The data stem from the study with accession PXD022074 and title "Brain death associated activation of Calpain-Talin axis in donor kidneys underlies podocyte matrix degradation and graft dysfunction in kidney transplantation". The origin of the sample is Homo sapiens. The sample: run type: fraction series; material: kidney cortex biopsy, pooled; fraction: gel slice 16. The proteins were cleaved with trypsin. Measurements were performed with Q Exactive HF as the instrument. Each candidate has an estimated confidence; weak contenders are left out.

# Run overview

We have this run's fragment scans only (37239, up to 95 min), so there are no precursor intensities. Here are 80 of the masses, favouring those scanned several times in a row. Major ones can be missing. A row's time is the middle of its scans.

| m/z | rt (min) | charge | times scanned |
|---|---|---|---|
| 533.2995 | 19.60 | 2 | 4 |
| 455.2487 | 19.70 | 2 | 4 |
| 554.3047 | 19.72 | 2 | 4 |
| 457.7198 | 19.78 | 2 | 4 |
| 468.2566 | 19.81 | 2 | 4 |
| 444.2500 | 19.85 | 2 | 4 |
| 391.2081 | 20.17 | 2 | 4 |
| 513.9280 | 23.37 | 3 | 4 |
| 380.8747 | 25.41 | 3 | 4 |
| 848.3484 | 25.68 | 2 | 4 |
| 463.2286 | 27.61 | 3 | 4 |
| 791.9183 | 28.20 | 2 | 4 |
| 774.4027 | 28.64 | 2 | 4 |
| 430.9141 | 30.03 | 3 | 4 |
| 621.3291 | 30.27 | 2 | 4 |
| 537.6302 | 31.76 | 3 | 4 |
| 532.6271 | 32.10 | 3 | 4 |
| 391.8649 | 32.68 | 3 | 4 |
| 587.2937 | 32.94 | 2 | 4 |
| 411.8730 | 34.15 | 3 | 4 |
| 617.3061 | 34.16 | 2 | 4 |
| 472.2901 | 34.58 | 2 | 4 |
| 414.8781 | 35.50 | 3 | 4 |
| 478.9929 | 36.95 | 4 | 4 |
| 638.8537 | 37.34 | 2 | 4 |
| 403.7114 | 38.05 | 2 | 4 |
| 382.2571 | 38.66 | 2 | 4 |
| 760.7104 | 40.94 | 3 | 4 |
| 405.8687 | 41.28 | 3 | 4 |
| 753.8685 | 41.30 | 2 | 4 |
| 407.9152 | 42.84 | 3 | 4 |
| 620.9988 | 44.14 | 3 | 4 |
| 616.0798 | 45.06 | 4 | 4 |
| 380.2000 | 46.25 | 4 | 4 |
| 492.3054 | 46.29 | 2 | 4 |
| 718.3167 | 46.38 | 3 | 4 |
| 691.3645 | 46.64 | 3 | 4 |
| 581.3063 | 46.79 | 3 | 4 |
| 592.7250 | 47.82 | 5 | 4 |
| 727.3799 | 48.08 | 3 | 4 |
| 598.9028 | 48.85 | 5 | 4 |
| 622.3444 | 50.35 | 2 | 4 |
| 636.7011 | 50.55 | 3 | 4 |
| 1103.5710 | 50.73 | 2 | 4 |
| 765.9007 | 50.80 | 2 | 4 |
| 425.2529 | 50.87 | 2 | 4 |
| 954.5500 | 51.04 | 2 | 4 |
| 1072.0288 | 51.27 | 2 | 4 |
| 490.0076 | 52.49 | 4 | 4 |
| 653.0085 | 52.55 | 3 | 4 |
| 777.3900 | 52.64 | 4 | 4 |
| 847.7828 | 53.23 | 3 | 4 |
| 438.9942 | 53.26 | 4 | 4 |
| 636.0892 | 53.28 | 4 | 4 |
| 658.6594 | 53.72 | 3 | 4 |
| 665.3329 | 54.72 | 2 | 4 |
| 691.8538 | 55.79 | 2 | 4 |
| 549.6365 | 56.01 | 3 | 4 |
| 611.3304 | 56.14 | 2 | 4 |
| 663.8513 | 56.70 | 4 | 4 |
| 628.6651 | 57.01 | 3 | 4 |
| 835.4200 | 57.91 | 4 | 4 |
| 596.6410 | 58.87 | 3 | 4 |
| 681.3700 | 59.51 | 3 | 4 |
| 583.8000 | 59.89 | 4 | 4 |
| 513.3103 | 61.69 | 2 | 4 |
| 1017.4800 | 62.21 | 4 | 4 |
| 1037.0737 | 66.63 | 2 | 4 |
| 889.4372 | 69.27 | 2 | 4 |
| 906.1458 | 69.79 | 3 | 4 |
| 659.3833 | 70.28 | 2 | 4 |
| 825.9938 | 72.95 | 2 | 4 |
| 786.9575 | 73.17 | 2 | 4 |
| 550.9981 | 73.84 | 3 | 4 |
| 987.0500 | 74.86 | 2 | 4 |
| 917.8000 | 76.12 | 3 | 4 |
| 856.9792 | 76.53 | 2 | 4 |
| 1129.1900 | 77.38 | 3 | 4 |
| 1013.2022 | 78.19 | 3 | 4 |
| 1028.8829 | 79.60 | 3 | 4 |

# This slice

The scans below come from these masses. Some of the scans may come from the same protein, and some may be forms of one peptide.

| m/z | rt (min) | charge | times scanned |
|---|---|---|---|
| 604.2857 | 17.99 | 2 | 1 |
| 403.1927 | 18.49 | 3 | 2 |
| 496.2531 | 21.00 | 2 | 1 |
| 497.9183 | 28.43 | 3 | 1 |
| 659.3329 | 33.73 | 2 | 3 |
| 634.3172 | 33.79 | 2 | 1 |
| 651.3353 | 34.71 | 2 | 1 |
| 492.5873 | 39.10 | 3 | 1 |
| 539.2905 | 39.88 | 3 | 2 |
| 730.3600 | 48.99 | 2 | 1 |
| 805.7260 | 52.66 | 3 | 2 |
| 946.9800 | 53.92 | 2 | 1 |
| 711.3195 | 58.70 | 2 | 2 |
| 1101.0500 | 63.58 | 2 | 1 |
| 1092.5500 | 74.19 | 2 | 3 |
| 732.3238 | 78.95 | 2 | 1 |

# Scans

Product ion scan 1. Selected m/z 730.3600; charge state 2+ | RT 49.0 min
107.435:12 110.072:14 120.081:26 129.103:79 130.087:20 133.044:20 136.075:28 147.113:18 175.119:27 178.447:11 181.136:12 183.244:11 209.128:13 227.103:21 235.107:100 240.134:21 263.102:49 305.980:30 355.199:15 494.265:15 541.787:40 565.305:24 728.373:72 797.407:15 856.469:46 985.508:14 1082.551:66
Peptide: DFNPEKYAAFTR isolated at M+1
Chance of being right: 98%
Annotation:
| m/z | ion |
|---|---|
| 175.12 | y1 |
| 494.27 | y4 |
| 565.31 | y5 |
| 728.37 | y6 |
| 856.47 | y7 |
| 985.51 | y8 |
| 1082.55 | y9 |
| 541.79 | y9^2 |
| 263.10 | b2 |
| 235.11 | a2 |
| 227.10 | internal PE |
| 355.20 | internal PEK |
| 120.08 | imm(F) |
| 136.08 | imm(Y) |

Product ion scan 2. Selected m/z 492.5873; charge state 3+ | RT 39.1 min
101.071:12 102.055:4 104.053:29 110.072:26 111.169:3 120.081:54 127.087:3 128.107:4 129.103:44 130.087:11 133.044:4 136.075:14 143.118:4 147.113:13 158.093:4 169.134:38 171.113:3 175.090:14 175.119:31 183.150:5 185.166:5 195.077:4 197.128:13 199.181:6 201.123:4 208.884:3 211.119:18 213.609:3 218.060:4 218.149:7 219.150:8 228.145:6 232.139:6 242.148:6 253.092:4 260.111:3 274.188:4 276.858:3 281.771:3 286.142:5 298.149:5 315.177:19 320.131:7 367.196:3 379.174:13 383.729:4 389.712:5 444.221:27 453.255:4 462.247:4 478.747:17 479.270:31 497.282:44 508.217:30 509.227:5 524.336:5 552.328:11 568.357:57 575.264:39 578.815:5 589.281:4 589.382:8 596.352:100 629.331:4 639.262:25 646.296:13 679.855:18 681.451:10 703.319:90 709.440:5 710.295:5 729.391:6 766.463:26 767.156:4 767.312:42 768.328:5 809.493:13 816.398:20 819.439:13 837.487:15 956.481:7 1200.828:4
Peptide: ARPATVLGAMEM(+15.99)GR
Chance of being right: 99%
Annotation:
| m/z | ion |
|---|---|
| 175.12 | y1 |
| 232.14 | y2 |
| 379.17 | y3 |
| 508.22 | y4 |
| 639.26 | y5 |
| 320.13 | y5^2 |
| 710.30 | y6 |
| 767.31 | y7 |
| 228.15 | b2 |
| 497.28 | b5 |
| 596.35 | b6 |
| 709.44 | b7 |
| 766.46 | b8 |
| 383.73 | b8^2 |
| 837.49 | b9 |
| 158.09 | y1-NH3 |
| 315.18 | y3-CH4SO |
| 444.22 | y4-CH4SO |
| 575.26 | y5-CH4SO |
| 646.30 | y6-CH4SO |
| 703.32 | y7-CH4SO |
| 816.40 | y8-CH4SO |
| 211.12 | b2-NH3 |
| 479.27 | b5-H2O |
| 568.36 | a6 |
| 809.49 | a9 |
| 242.15 | internal LGA |
| 102.06 | imm(E) |
| 104.05 | imm(M) |

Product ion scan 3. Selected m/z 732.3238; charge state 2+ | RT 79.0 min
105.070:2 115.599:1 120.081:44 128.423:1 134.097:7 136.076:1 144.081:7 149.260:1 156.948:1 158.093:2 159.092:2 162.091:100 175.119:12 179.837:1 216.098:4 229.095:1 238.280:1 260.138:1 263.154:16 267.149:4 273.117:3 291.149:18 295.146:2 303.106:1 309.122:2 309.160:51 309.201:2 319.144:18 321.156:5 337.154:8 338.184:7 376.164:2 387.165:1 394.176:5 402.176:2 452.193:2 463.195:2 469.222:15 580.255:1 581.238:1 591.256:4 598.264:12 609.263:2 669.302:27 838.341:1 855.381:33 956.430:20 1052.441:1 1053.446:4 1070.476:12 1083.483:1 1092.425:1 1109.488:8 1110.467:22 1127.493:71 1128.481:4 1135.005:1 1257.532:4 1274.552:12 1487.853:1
Peptide: (+42.01)-FFGNTWAEMYR
Chance of being right: 85%
Competing matches: another sequence or form (confidence 15%)
Annotation:
| m/z | ion |
|---|---|
| 175.12 | y1 |
| 338.18 | y2 |
| 469.22 | y3 |
| 598.26 | y4 |
| 669.30 | y5 |
| 855.38 | y6 |
| 956.43 | y7 |
| 1070.48 | y8 |
| 1127.49 | y9 |
| 1274.55 | y10 |
| 337.15 | b2 |
| 394.18 | b3 |
| 609.26 | b5 |
| 158.09 | y1-NH3 |
| 321.16 | y2-NH3 |
| 452.19 | y3-NH3 |
| 580.26 | y4-H2O |
| 581.24 | y4-NH3 |
| 1053.45 | y8-NH3 |
| 1109.49 | y9-H2O |
| 1110.47 | y9-NH3 |
| 1257.53 | y10-NH3 |
| 319.14 | b2-H2O |
| 376.16 | b3-H2O |
| 591.26 | b5-H2O |
| 162.09 | a1 |
| 309.16 | a2 |
| 216.10 | internal NT |
| 273.12 | internal GNT |
| 387.17 | internal WAE |
| 402.18 | internal NTW |
| 120.08 | imm(F) |
| 136.08 | imm(Y) |
| 159.09 | imm(W) |

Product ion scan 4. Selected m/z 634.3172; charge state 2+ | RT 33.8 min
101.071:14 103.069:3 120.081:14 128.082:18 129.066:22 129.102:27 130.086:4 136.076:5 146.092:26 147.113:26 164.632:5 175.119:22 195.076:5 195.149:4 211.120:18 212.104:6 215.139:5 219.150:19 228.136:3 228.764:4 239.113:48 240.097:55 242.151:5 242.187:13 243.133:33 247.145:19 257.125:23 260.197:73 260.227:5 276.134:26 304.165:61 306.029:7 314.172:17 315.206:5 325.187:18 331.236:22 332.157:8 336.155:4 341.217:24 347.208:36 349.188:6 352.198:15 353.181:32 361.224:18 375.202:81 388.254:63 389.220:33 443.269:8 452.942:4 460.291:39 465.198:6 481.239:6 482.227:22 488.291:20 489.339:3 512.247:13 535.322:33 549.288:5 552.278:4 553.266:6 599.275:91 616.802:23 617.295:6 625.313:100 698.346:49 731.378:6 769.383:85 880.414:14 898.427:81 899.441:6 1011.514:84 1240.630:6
Peptide: QQLEAVSYSSR
Chance of being right: 99%
Annotation:
| m/z | ion |
|---|---|
| 175.12 | y1 |
| 349.19 | y3 |
| 512.25 | y4 |
| 599.28 | y5 |
| 698.35 | y6 |
| 769.38 | y7 |
| 898.43 | y8 |
| 1011.51 | y9 |
| 257.13 | b2 |
| 332.16 | y3-NH3 |
| 880.41 | y8-H2O |
| 239.11 | b2-H2O |
| 240.10 | b2-NH3 |
| 352.20 | b3-H2O |
| 353.18 | b3-NH3 |
| 481.24 | b4-H2O |
| 482.23 | b4-NH3 |
| 552.28 | b5-H2O |
| 553.27 | b5-NH3 |
| 101.07 | a1 |
| 625.31 | precursor-H2O^2 |
| 215.14 | internal LE-CO |
| 242.15 | internal QL |
| 243.13 | internal LE |
| 314.17 | internal LEA |
| 136.08 | imm(Y) |

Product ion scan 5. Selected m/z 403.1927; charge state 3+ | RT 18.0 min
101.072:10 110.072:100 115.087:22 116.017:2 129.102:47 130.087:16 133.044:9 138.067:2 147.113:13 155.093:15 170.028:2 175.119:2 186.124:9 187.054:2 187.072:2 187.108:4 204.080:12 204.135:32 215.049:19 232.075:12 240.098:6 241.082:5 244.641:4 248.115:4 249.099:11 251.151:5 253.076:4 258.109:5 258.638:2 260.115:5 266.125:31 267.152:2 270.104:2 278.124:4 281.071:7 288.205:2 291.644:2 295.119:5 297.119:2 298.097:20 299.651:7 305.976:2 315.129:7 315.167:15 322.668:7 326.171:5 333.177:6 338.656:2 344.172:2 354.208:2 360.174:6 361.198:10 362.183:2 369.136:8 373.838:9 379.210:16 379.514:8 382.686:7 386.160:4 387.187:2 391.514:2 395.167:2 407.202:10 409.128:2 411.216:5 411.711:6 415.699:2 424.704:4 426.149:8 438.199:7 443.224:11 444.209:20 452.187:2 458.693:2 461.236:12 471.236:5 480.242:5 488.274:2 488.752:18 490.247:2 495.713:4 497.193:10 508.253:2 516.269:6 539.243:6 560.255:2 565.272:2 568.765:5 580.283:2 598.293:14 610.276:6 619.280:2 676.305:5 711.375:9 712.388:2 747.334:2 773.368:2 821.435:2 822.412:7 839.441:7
Peptide: AC(+57.02)HQLHQEGK
Chance of being right: 99%
Annotation:
| m/z | ion |
|---|---|
| 147.11 | y1 |
| 204.14 | y2 |
| 333.18 | y3 |
| 461.24 | y4 |
| 598.29 | y5 |
| 299.65 | y5^2 |
| 711.38 | y6 |
| 839.44 | y7 |
| 488.75 | y8^2 |
| 326.17 | y8^3 |
| 568.77 | y9^2 |
| 379.51 | y9^3 |
| 232.08 | b2 |
| 369.14 | b3 |
| 497.19 | b4 |
| 249.10 | b4^2 |
| 610.28 | b5 |
| 747.33 | b6 |
| 438.20 | b7^2 |
| 129.10 | y1-H2O |
| 130.09 | y1-NH3 |
| 186.12 | y2-H2O |
| 187.11 | y2-NH3 |
| 315.17 | y3-H2O |
| 443.22 | y4-H2O |
| 444.21 | y4-NH3 |
| 580.28 | y5-H2O |
| 821.44 | y7-H2O |
| 822.41 | y7-NH3 |
| 411.22 | y7-H2O^2 |
| 411.71 | y7-NH3^2 |
| 480.24 | y8-NH3^2 |
| 560.26 | y9-NH3^2 |
| 240.10 | b4-H2O^2 |
| 204.08 | a2 |
| 187.07 | internal EG |
| 251.15 | internal LH |
| 258.11 | internal QE |
| 266.13 | internal HQ |
| 270.10 | internal C(+57.02)H-CO |
| 297.12 | internal QEG-H2O |
| 298.10 | internal C(+57.02)H |
| 315.13 | internal QEG |
| 379.21 | internal HQL |
| 395.17 | internal HQE |
| 452.19 | internal HQEG |
| 508.25 | internal LHQE |
| 516.27 | internal HQLH |
| 539.24 | internal C(+57.02)HQL |
| 101.07 | imm(Q) |
| 110.07 | imm(H) |
| 133.04 | imm(C(cam)) |

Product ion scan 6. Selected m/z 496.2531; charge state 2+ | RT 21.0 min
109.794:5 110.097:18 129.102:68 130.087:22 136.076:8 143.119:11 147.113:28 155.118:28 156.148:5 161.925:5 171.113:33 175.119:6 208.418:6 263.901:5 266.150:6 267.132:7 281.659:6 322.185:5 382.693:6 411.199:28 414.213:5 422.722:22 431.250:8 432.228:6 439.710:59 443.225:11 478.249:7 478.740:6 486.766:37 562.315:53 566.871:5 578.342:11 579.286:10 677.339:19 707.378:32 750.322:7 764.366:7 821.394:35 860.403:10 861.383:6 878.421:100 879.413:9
Peptide: LGGSDC(+57.02)RVK
Chance of being right: 99%
Annotation:
| m/z | ion |
|---|---|
| 147.11 | y1 |
| 562.32 | y4 |
| 281.66 | y4^2 |
| 677.34 | y5 |
| 764.37 | y6 |
| 382.69 | y6^2 |
| 821.39 | y7 |
| 411.20 | y7^2 |
| 878.42 | y8 |
| 439.71 | y8^2 |
| 171.11 | b2 |
| 129.10 | y1-H2O |
| 130.09 | y1-NH3 |
| 860.40 | y8-H2O |
| 861.38 | y8-NH3 |
| 143.12 | a2 |

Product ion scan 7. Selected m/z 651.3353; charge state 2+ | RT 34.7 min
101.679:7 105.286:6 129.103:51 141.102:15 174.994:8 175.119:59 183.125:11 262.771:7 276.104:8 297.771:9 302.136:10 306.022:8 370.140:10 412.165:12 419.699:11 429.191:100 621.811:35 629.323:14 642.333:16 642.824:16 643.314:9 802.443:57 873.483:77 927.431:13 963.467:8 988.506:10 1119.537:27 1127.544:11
Peptide: (+26.02)-RMDAPTSAAVTR
Chance of being right: 90%
Annotation:
| m/z | ion |
|---|---|
| 175.12 | y1 |
| 802.44 | y8 |
| 873.48 | y9 |
| 988.51 | y10 |
| 1119.54 | y11 |
| 183.13 | b1 |
| 429.19 | b3 |
| 927.43 | b9 |
| 1127.54 | b11 |
| 412.17 | b3-NH3 |
| 419.70 | b8-H2O^2 |
| 642.33 | precursor-H2O^2 |
| 642.82 | precursor-NH3^2 |

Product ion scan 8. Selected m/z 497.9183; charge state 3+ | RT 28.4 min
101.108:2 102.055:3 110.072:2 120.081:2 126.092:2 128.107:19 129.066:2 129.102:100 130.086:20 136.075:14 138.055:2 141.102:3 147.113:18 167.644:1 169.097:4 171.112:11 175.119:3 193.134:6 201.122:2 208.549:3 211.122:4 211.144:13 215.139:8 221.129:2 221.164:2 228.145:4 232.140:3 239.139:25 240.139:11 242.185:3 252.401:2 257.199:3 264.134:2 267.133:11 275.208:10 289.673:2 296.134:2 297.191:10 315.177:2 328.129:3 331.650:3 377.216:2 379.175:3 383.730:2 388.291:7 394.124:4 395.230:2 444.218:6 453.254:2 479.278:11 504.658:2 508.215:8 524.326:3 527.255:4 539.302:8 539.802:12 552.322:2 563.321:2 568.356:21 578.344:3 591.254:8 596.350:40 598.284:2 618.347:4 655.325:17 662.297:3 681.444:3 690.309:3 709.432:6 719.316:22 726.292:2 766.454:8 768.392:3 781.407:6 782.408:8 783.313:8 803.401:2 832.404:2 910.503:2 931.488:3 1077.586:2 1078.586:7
Against scan 2, this peptide measures about 15.99 Da heavier. Recurring here: that scan's b6, b7, b8, b8^2, y1, y2, y3 and y4. Moved by the same mass, divided by the ion's charge: scan 2's y5^2 to 328.13, y6 to 726.29, y7 to 783.31.
Peptide: ARPATVLGAM(+15.99)EM(+15.99)GR
Chance of being right: 99%
Annotation:
| m/z | ion |
|---|---|
| 175.12 | y1 |
| 232.14 | y2 |
| 379.18 | y3 |
| 508.22 | y4 |
| 328.13 | y5^2 |
| 726.29 | y6 |
| 783.31 | y7 |
| 228.15 | b2 |
| 596.35 | b6 |
| 709.43 | b7 |
| 766.45 | b8 |
| 383.73 | b8^2 |
| 315.18 | y3-CH4SO |
| 444.22 | y4-CH4SO |
| 591.25 | y5-CH4SO |
| 719.32 | y7-CH4SO |
| 211.12 | b2-NH3 |
| 479.28 | b5-H2O |
| 240.14 | b5-H2O^2 |
| 578.34 | b6-H2O |
| 289.67 | b6-H2O^2 |
| 568.36 | a6 |
| 102.06 | imm(E) |

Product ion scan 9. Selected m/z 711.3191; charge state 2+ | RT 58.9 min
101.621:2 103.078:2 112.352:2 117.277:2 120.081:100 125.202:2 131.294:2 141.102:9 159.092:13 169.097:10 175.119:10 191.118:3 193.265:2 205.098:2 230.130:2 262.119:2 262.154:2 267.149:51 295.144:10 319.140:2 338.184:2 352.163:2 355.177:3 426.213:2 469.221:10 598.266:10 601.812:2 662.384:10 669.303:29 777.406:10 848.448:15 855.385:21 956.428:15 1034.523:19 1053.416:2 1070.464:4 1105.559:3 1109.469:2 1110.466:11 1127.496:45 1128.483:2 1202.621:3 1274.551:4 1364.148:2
Relative to scan 3, this peptide measures about 42.01 Da lighter. The peaks in common include scan 3's y3, y4, y5, y6, y7, y8, y9 and y10. Shifted by that mass: scan 3's b2 to 295.14, b3 to 352.16.
Peptide: FFGNTWAEMYR
Chance of being right: 99%
Annotation:
| m/z | ion |
|---|---|
| 175.12 | y1 |
| 338.18 | y2 |
| 469.22 | y3 |
| 598.27 | y4 |
| 669.30 | y5 |
| 855.39 | y6 |
| 956.43 | y7 |
| 1070.46 | y8 |
| 1127.50 | y9 |
| 1274.55 | y10 |
| 295.14 | b2 |
| 352.16 | b3 |
| 1109.47 | y9-H2O |
| 1110.47 | y9-NH3 |
| 267.15 | a2 |
| 205.10 | internal FG |
| 319.14 | internal FGN |
| 120.08 | imm(F) |
| 159.09 | imm(W) |
Another precursor seems to contribute: AFPAWADTSVLSR [z=2] - y6 662.38, y7 777.41, y8 848.45, y9 1034.52, y10 1105.56, y11 1202.62

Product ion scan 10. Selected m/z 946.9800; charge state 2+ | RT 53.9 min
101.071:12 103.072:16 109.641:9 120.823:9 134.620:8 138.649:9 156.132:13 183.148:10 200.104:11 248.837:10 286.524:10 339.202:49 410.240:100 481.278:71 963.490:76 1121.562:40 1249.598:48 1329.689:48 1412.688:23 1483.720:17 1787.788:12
Peptide: (+26.02)-ALQAAYGASAPSMTSATLR
Chance of being right: 40%
Competing matches: another sequence or form (confidence 60%)
Annotation:
| m/z | ion |
|---|---|
| 963.49 | y9 |
| 1121.56 | y11 |
| 1412.69 | y14 |
| 1483.72 | y15 |
| 339.20 | b3 |
| 410.24 | b4 |
| 481.28 | b5 |
| 183.15 | a2 |
| 200.10 | internal QA |
| 101.07 | imm(Q) |

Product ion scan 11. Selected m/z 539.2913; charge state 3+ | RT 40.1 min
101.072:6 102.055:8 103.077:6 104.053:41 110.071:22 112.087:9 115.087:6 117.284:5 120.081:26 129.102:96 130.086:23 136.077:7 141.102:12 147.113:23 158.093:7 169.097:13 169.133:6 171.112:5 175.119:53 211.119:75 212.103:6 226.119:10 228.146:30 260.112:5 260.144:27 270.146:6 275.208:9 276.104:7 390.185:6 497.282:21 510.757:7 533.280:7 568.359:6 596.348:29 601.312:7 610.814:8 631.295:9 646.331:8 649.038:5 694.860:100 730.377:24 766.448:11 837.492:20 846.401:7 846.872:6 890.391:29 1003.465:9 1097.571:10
Against scan 8, this peptide measures about 124.12 Da heavier. The peaks in common include scan 8's b2, b6, b8 and y1. Moved by the same mass, divided by the ion's charge: scan 8's y5^2 to 390.19 (y6^2 here).
Peptide: ARPATVLGAMEMGRR
Chance of being right: 99%
Annotation:
| m/z | ion |
|---|---|
| 175.12 | y1 |
| 260.14 | y4^2 |
| 390.19 | y6^2 |
| 510.76 | y9^2 |
| 610.81 | y11^2 |
| 646.33 | y12^2 |
| 694.86 | y13^2 |
| 228.15 | b2 |
| 497.28 | b5 |
| 596.35 | b6 |
| 766.45 | b8 |
| 837.49 | b9 |
| 1097.57 | b11 |
| 158.09 | y1-NH3 |
| 631.30 | y5-NH3 |
| 890.39 | y8-NH3 |
| 1003.47 | y9-NH3 |
| 211.12 | b2-NH3 |
| 568.36 | a6 |
| 533.28 | precursor-H2O^3 |
| 141.10 | internal PA-CO |
| 169.10 | internal PA |
| 171.11 | internal LG |
| 270.15 | internal PAT |
| 102.06 | imm(E) |
| 104.05 | imm(M) |
| 112.09 | imm(R-NH3) |

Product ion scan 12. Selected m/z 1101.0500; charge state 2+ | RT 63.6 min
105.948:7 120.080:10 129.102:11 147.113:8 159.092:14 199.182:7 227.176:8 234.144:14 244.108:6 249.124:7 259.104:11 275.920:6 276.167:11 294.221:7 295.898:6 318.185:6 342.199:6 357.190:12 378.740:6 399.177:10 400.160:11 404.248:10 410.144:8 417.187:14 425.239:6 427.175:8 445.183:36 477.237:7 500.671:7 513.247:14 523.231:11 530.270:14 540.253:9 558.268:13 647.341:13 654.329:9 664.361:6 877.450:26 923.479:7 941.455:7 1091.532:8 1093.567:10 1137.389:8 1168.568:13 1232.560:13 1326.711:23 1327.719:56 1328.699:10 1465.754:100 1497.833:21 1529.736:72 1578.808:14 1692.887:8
Peptide: SNGWILPTVYQGM(+15.99)YNAITR isolated at M+1
Chance of being right: 90%
Annotation:
| m/z | ion |
|---|---|
| 276.17 | y2 |
| 941.46 | y8 |
| 1232.56 | y10 |
| 1529.74 | y13 |
| 259.10 | b3 |
| 445.18 | b4 |
| 558.27 | b5 |
| 877.45 | y8-CH4SO |
| 1168.57 | y10-CH4SO |
| 427.18 | b4-H2O |
| 540.25 | b5-H2O |
| 654.33 | b6-NH3 |
| 417.19 | a4 |
| 530.27 | a5 |
| 1091.53 | precursor-H2O^2 |
| 357.19 | internal GWI |
| 159.09 | imm(W) |

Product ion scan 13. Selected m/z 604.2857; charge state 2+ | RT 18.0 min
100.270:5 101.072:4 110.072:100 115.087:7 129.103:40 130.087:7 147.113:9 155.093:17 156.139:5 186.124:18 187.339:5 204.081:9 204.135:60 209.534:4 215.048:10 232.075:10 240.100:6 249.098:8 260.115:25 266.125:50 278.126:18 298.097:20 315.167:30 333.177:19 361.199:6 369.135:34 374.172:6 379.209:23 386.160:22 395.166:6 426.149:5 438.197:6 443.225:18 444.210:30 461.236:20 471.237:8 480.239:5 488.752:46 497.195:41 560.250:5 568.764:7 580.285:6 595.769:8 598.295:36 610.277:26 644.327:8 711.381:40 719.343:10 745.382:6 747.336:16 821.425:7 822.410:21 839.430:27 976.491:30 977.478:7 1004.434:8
The same neutral mass as scan 5, at another charge and at about the same time. Recurring here: that scan's y2, y3, y4, y5, y6, y7, y8^2 and y9^2.
Peptide: AC(+57.02)HQLHQEGK
Chance of being right: 99%
Annotation:
| m/z | ion |
|---|---|
| 147.11 | y1 |
| 204.14 | y2 |
| 333.18 | y3 |
| 461.24 | y4 |
| 598.30 | y5 |
| 711.38 | y6 |
| 839.43 | y7 |
| 976.49 | y8 |
| 488.75 | y8^2 |
| 568.76 | y9^2 |
| 232.08 | b2 |
| 369.14 | b3 |
| 497.20 | b4 |
| 610.28 | b5 |
| 747.34 | b6 |
| 374.17 | b6^2 |
| 438.20 | b7^2 |
| 1004.43 | b8 |
| 129.10 | y1-H2O |
| 130.09 | y1-NH3 |
| 186.12 | y2-H2O |
| 315.17 | y3-H2O |
| 443.23 | y4-H2O |
| 444.21 | y4-NH3 |
| 580.29 | y5-H2O |
| 821.43 | y7-H2O |
| 822.41 | y7-NH3 |
| 480.24 | y8-NH3^2 |
| 560.25 | y9-NH3^2 |
| 204.08 | a2 |
| 719.34 | a6 |
| 595.77 | precursor-NH3^2 |
| 266.13 | internal HQ |
| 298.10 | internal C(+57.02)H |
| 379.21 | internal HQL |
| 395.17 | internal HQE |
| 101.07 | imm(Q) |
| 110.07 | imm(H) |

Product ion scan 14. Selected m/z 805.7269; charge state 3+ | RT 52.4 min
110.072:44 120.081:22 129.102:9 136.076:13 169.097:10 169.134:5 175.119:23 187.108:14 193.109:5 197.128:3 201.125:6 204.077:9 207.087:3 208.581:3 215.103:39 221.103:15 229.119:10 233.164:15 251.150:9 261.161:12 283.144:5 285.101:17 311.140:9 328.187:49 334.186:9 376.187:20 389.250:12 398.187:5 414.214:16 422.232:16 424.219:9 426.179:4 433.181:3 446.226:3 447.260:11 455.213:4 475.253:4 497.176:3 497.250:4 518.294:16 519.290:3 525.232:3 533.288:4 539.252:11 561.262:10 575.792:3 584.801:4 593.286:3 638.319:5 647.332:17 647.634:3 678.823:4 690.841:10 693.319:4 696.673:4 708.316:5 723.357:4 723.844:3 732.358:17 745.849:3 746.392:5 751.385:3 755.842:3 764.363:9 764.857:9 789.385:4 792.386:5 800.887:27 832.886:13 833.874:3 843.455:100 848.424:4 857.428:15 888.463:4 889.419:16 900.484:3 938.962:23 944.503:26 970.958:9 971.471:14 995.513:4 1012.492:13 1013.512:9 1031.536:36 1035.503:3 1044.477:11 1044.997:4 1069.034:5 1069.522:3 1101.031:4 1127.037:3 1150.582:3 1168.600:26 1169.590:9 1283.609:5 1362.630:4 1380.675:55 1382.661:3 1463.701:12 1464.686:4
Peptide: VDLFYLHM(+15.99)PDHSTPVEETLR
Chance of being right: 99%
Annotation:
| m/z | ion |
|---|---|
| 175.12 | y1 |
| 389.25 | y3 |
| 518.29 | y4 |
| 647.33 | y5 |
| 746.39 | y6 |
| 843.46 | y7 |
| 422.23 | y7^2 |
| 944.50 | y8 |
| 1031.54 | y9 |
| 1168.60 | y10 |
| 584.80 | y10^2 |
| 1283.61 | y11 |
| 1380.68 | y12 |
| 690.84 | y12^2 |
| 764.36 | y13^2 |
| 832.89 | y14^2 |
| 889.42 | y15^2 |
| 970.96 | y16^2 |
| 1044.48 | y17^2 |
| 1101.03 | y18^2 |
| 215.10 | b2 |
| 328.19 | b3 |
| 475.25 | b4 |
| 638.32 | b5 |
| 888.46 | b7 |
| 1035.50 | b8 |
| 1013.51 | y9-H2O |
| 1150.58 | y10-H2O |
| 575.79 | y10-H2O^2 |
| 732.36 | y13-CH4SO^2 |
| 755.84 | y13-NH3^2 |
| 800.89 | y14-CH4SO^2 |
| 857.43 | y15-CH4SO^2 |
| 938.96 | y16-CH4SO^2 |
| 1012.49 | y17-CH4SO^2 |
| 1069.03 | y18-CH4SO^2 |
| 187.11 | a2 |
| 447.26 | a4 |
| 169.13 | internal PV-CO |
| 197.13 | internal PV |
| 201.13 | internal DL-CO |
| 229.12 | internal DL |
| 233.16 | internal LF-CO |
| 251.15 | internal LH |
| 261.16 | internal LF |
| 283.14 | internal FY-CO |
| 285.10 | internal HM(+15.99) |
| 311.14 | internal FY |
| 376.19 | internal DLF |
| 398.19 | internal LHM(+15.99) |
| 414.21 | internal YLH |
| 424.22 | internal LFY |
| 455.21 | internal PVEE |
| 539.25 | internal DLFY |
| 110.07 | imm(H) |
| 120.08 | imm(F) |
| 136.08 | imm(Y) |
| 764.86 | y13^2 isotope |

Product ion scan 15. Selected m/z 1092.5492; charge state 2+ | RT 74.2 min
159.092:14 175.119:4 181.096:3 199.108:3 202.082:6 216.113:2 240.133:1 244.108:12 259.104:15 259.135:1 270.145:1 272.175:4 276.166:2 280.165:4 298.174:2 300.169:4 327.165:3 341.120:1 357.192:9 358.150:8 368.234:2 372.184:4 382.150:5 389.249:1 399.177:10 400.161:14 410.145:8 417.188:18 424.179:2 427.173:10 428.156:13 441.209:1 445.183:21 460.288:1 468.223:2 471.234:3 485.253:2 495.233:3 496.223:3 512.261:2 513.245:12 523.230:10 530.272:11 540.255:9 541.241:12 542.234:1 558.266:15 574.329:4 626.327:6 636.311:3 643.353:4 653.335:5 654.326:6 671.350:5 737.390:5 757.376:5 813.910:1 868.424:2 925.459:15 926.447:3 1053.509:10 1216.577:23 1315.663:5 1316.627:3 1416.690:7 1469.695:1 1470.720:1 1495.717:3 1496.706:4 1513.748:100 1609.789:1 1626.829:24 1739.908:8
Peptide: SNGWILPTVYQGMYNAITR
Chance of being right: 99%
Annotation:
| m/z | ion |
|---|---|
| 175.12 | y1 |
| 276.17 | y2 |
| 389.25 | y3 |
| 460.29 | y4 |
| 574.33 | y5 |
| 737.39 | y6 |
| 868.42 | y7 |
| 925.46 | y8 |
| 1053.51 | y9 |
| 1216.58 | y10 |
| 1416.69 | y12 |
| 1513.75 | y13 |
| 757.38 | y13^2 |
| 1626.83 | y14 |
| 813.91 | y14^2 |
| 1739.91 | y15 |
| 202.08 | b2 |
| 259.10 | b3 |
| 445.18 | b4 |
| 558.27 | b5 |
| 671.35 | b6 |
| 1495.72 | y13-H2O |
| 1496.71 | y13-NH3 |
| 1609.79 | y14-NH3 |
| 427.17 | b4-H2O |
| 428.16 | b4-NH3 |
| 540.26 | b5-H2O |
| 541.24 | b5-NH3 |
| 653.34 | b6-H2O |
| 654.33 | b6-NH3 |
| 417.19 | a4 |
| 530.27 | a5 |
| 643.35 | a6 |
| 181.10 | internal PT-H2O |
| 199.11 | internal PT |
| 216.11 | internal GW-CO |
| 244.11 | internal GW |
| 272.18 | internal WI-CO |
| 280.17 | internal PTV-H2O |
| 298.17 | internal PTV |
| 300.17 | internal WI |
| 357.19 | internal GWI |
| 358.15 | internal NGW |
| 471.23 | internal NGWI |
| 159.09 | imm(W) |

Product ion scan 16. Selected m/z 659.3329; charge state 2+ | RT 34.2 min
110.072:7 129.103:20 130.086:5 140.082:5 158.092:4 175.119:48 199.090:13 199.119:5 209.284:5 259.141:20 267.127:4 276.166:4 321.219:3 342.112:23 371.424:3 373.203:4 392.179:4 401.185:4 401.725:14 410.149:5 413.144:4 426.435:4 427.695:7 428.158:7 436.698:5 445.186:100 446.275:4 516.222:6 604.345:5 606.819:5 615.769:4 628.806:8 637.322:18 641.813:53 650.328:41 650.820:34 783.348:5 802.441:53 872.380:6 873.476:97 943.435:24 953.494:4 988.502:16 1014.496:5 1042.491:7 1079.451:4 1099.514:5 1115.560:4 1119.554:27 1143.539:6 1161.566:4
Relative to scan 7, this peptide measures about 16.00 Da heavier. Shared peaks include scan 7's y1, y8, y9, y10 and y11. Shifted by that mass: scan 7's b1 to 199.12, b3 to 445.19, b9 to 943.44, b11 to 1143.54.
Peptide: (+42.01)-RMDAPTSAAVTR
Chance of being right: 90%
Annotation:
| m/z | ion |
|---|---|
| 175.12 | y1 |
| 276.17 | y2 |
| 446.28 | y4 |
| 604.35 | y6 |
| 802.44 | y8 |
| 401.73 | y8^2 |
| 873.48 | y9 |
| 988.50 | y10 |
| 1119.55 | y11 |
| 199.12 | b1 |
| 445.19 | b3 |
| 516.22 | b4 |
| 401.19 | b7^2 |
| 872.38 | b8 |
| 436.70 | b8^2 |
| 943.44 | b9 |
| 1042.49 | b10 |
| 1143.54 | b11 |
| 158.09 | y1-NH3 |
| 259.14 | y2-NH3 |
| 428.16 | b3-NH3 |
| 783.35 | b7-H2O |
| 392.18 | b7-H2O^2 |
| 427.70 | b8-H2O^2 |
| 1014.50 | a10 |
| 650.33 | precursor-H2O^2 |
| 650.82 | precursor-NH3^2 |

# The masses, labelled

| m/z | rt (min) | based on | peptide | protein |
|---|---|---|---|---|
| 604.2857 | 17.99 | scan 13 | AC(+57.02)HQLHQEGK | AKR7A3 (or a close relative) |
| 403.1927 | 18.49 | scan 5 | AC(+57.02)HQLHQEGK | AKR7A3 (or a close relative) |
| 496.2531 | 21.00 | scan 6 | LGGSDC(+57.02)RVK | AKR7A3 |
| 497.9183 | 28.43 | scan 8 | ARPATVLGAM(+15.99)EM(+15.99)GR | AKR7A3 (or a close relative) |
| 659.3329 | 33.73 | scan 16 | (+42.01)-RMDAPTSAAVTR | AKR7A3 (or a close relative) |
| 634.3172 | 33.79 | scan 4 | QQLEAVSYSSR | RNLS |
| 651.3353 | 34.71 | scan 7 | (+26.02)-RMDAPTSAAVTR | AKR7A3 (or a close relative) |
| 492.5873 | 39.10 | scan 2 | ARPATVLGAMEM(+15.99)GR | AKR7A3 (or a close relative) |
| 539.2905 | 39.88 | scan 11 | ARPATVLGAMEMGRR | AKR7A3 (or a close relative) |
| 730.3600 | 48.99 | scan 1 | DFNPEKYAAFTR isolated at M+1 | DENND10 (or a close relative) |
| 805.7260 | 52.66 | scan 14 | VDLFYLHM(+15.99)PDHSTPVEETLR | AKR7A3 |
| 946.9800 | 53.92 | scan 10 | (+26.02)-ALQAAYGASAPSMTSATLR (only a guess) | AKR7A3, if the peptide is right |
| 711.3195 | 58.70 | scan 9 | FFGNTWAEMYR | AKR7A3 |
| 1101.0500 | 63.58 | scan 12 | SNGWILPTVYQGM(+15.99)YNAITR isolated at M+1 | AKR7A3 |
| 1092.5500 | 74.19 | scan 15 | SNGWILPTVYQGMYNAITR | AKR7A3 |
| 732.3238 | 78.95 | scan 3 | (+42.01)-FFGNTWAEMYR | AKR7A3 |

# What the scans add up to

- Scans 2, 3, 5, 6, 7, 8, 9, 11, 12, 13, 14, 15 and 16: 8 peptides of Aldo-keto reductase family 7 member A3 (AKR7A3, O95154). These scans cover residues 8-33, 65-73, 107-136, 159-177 and 223-233 of its 331 residues. 4 of the peptides could also come from a close relative. Scan 10 may belong here too.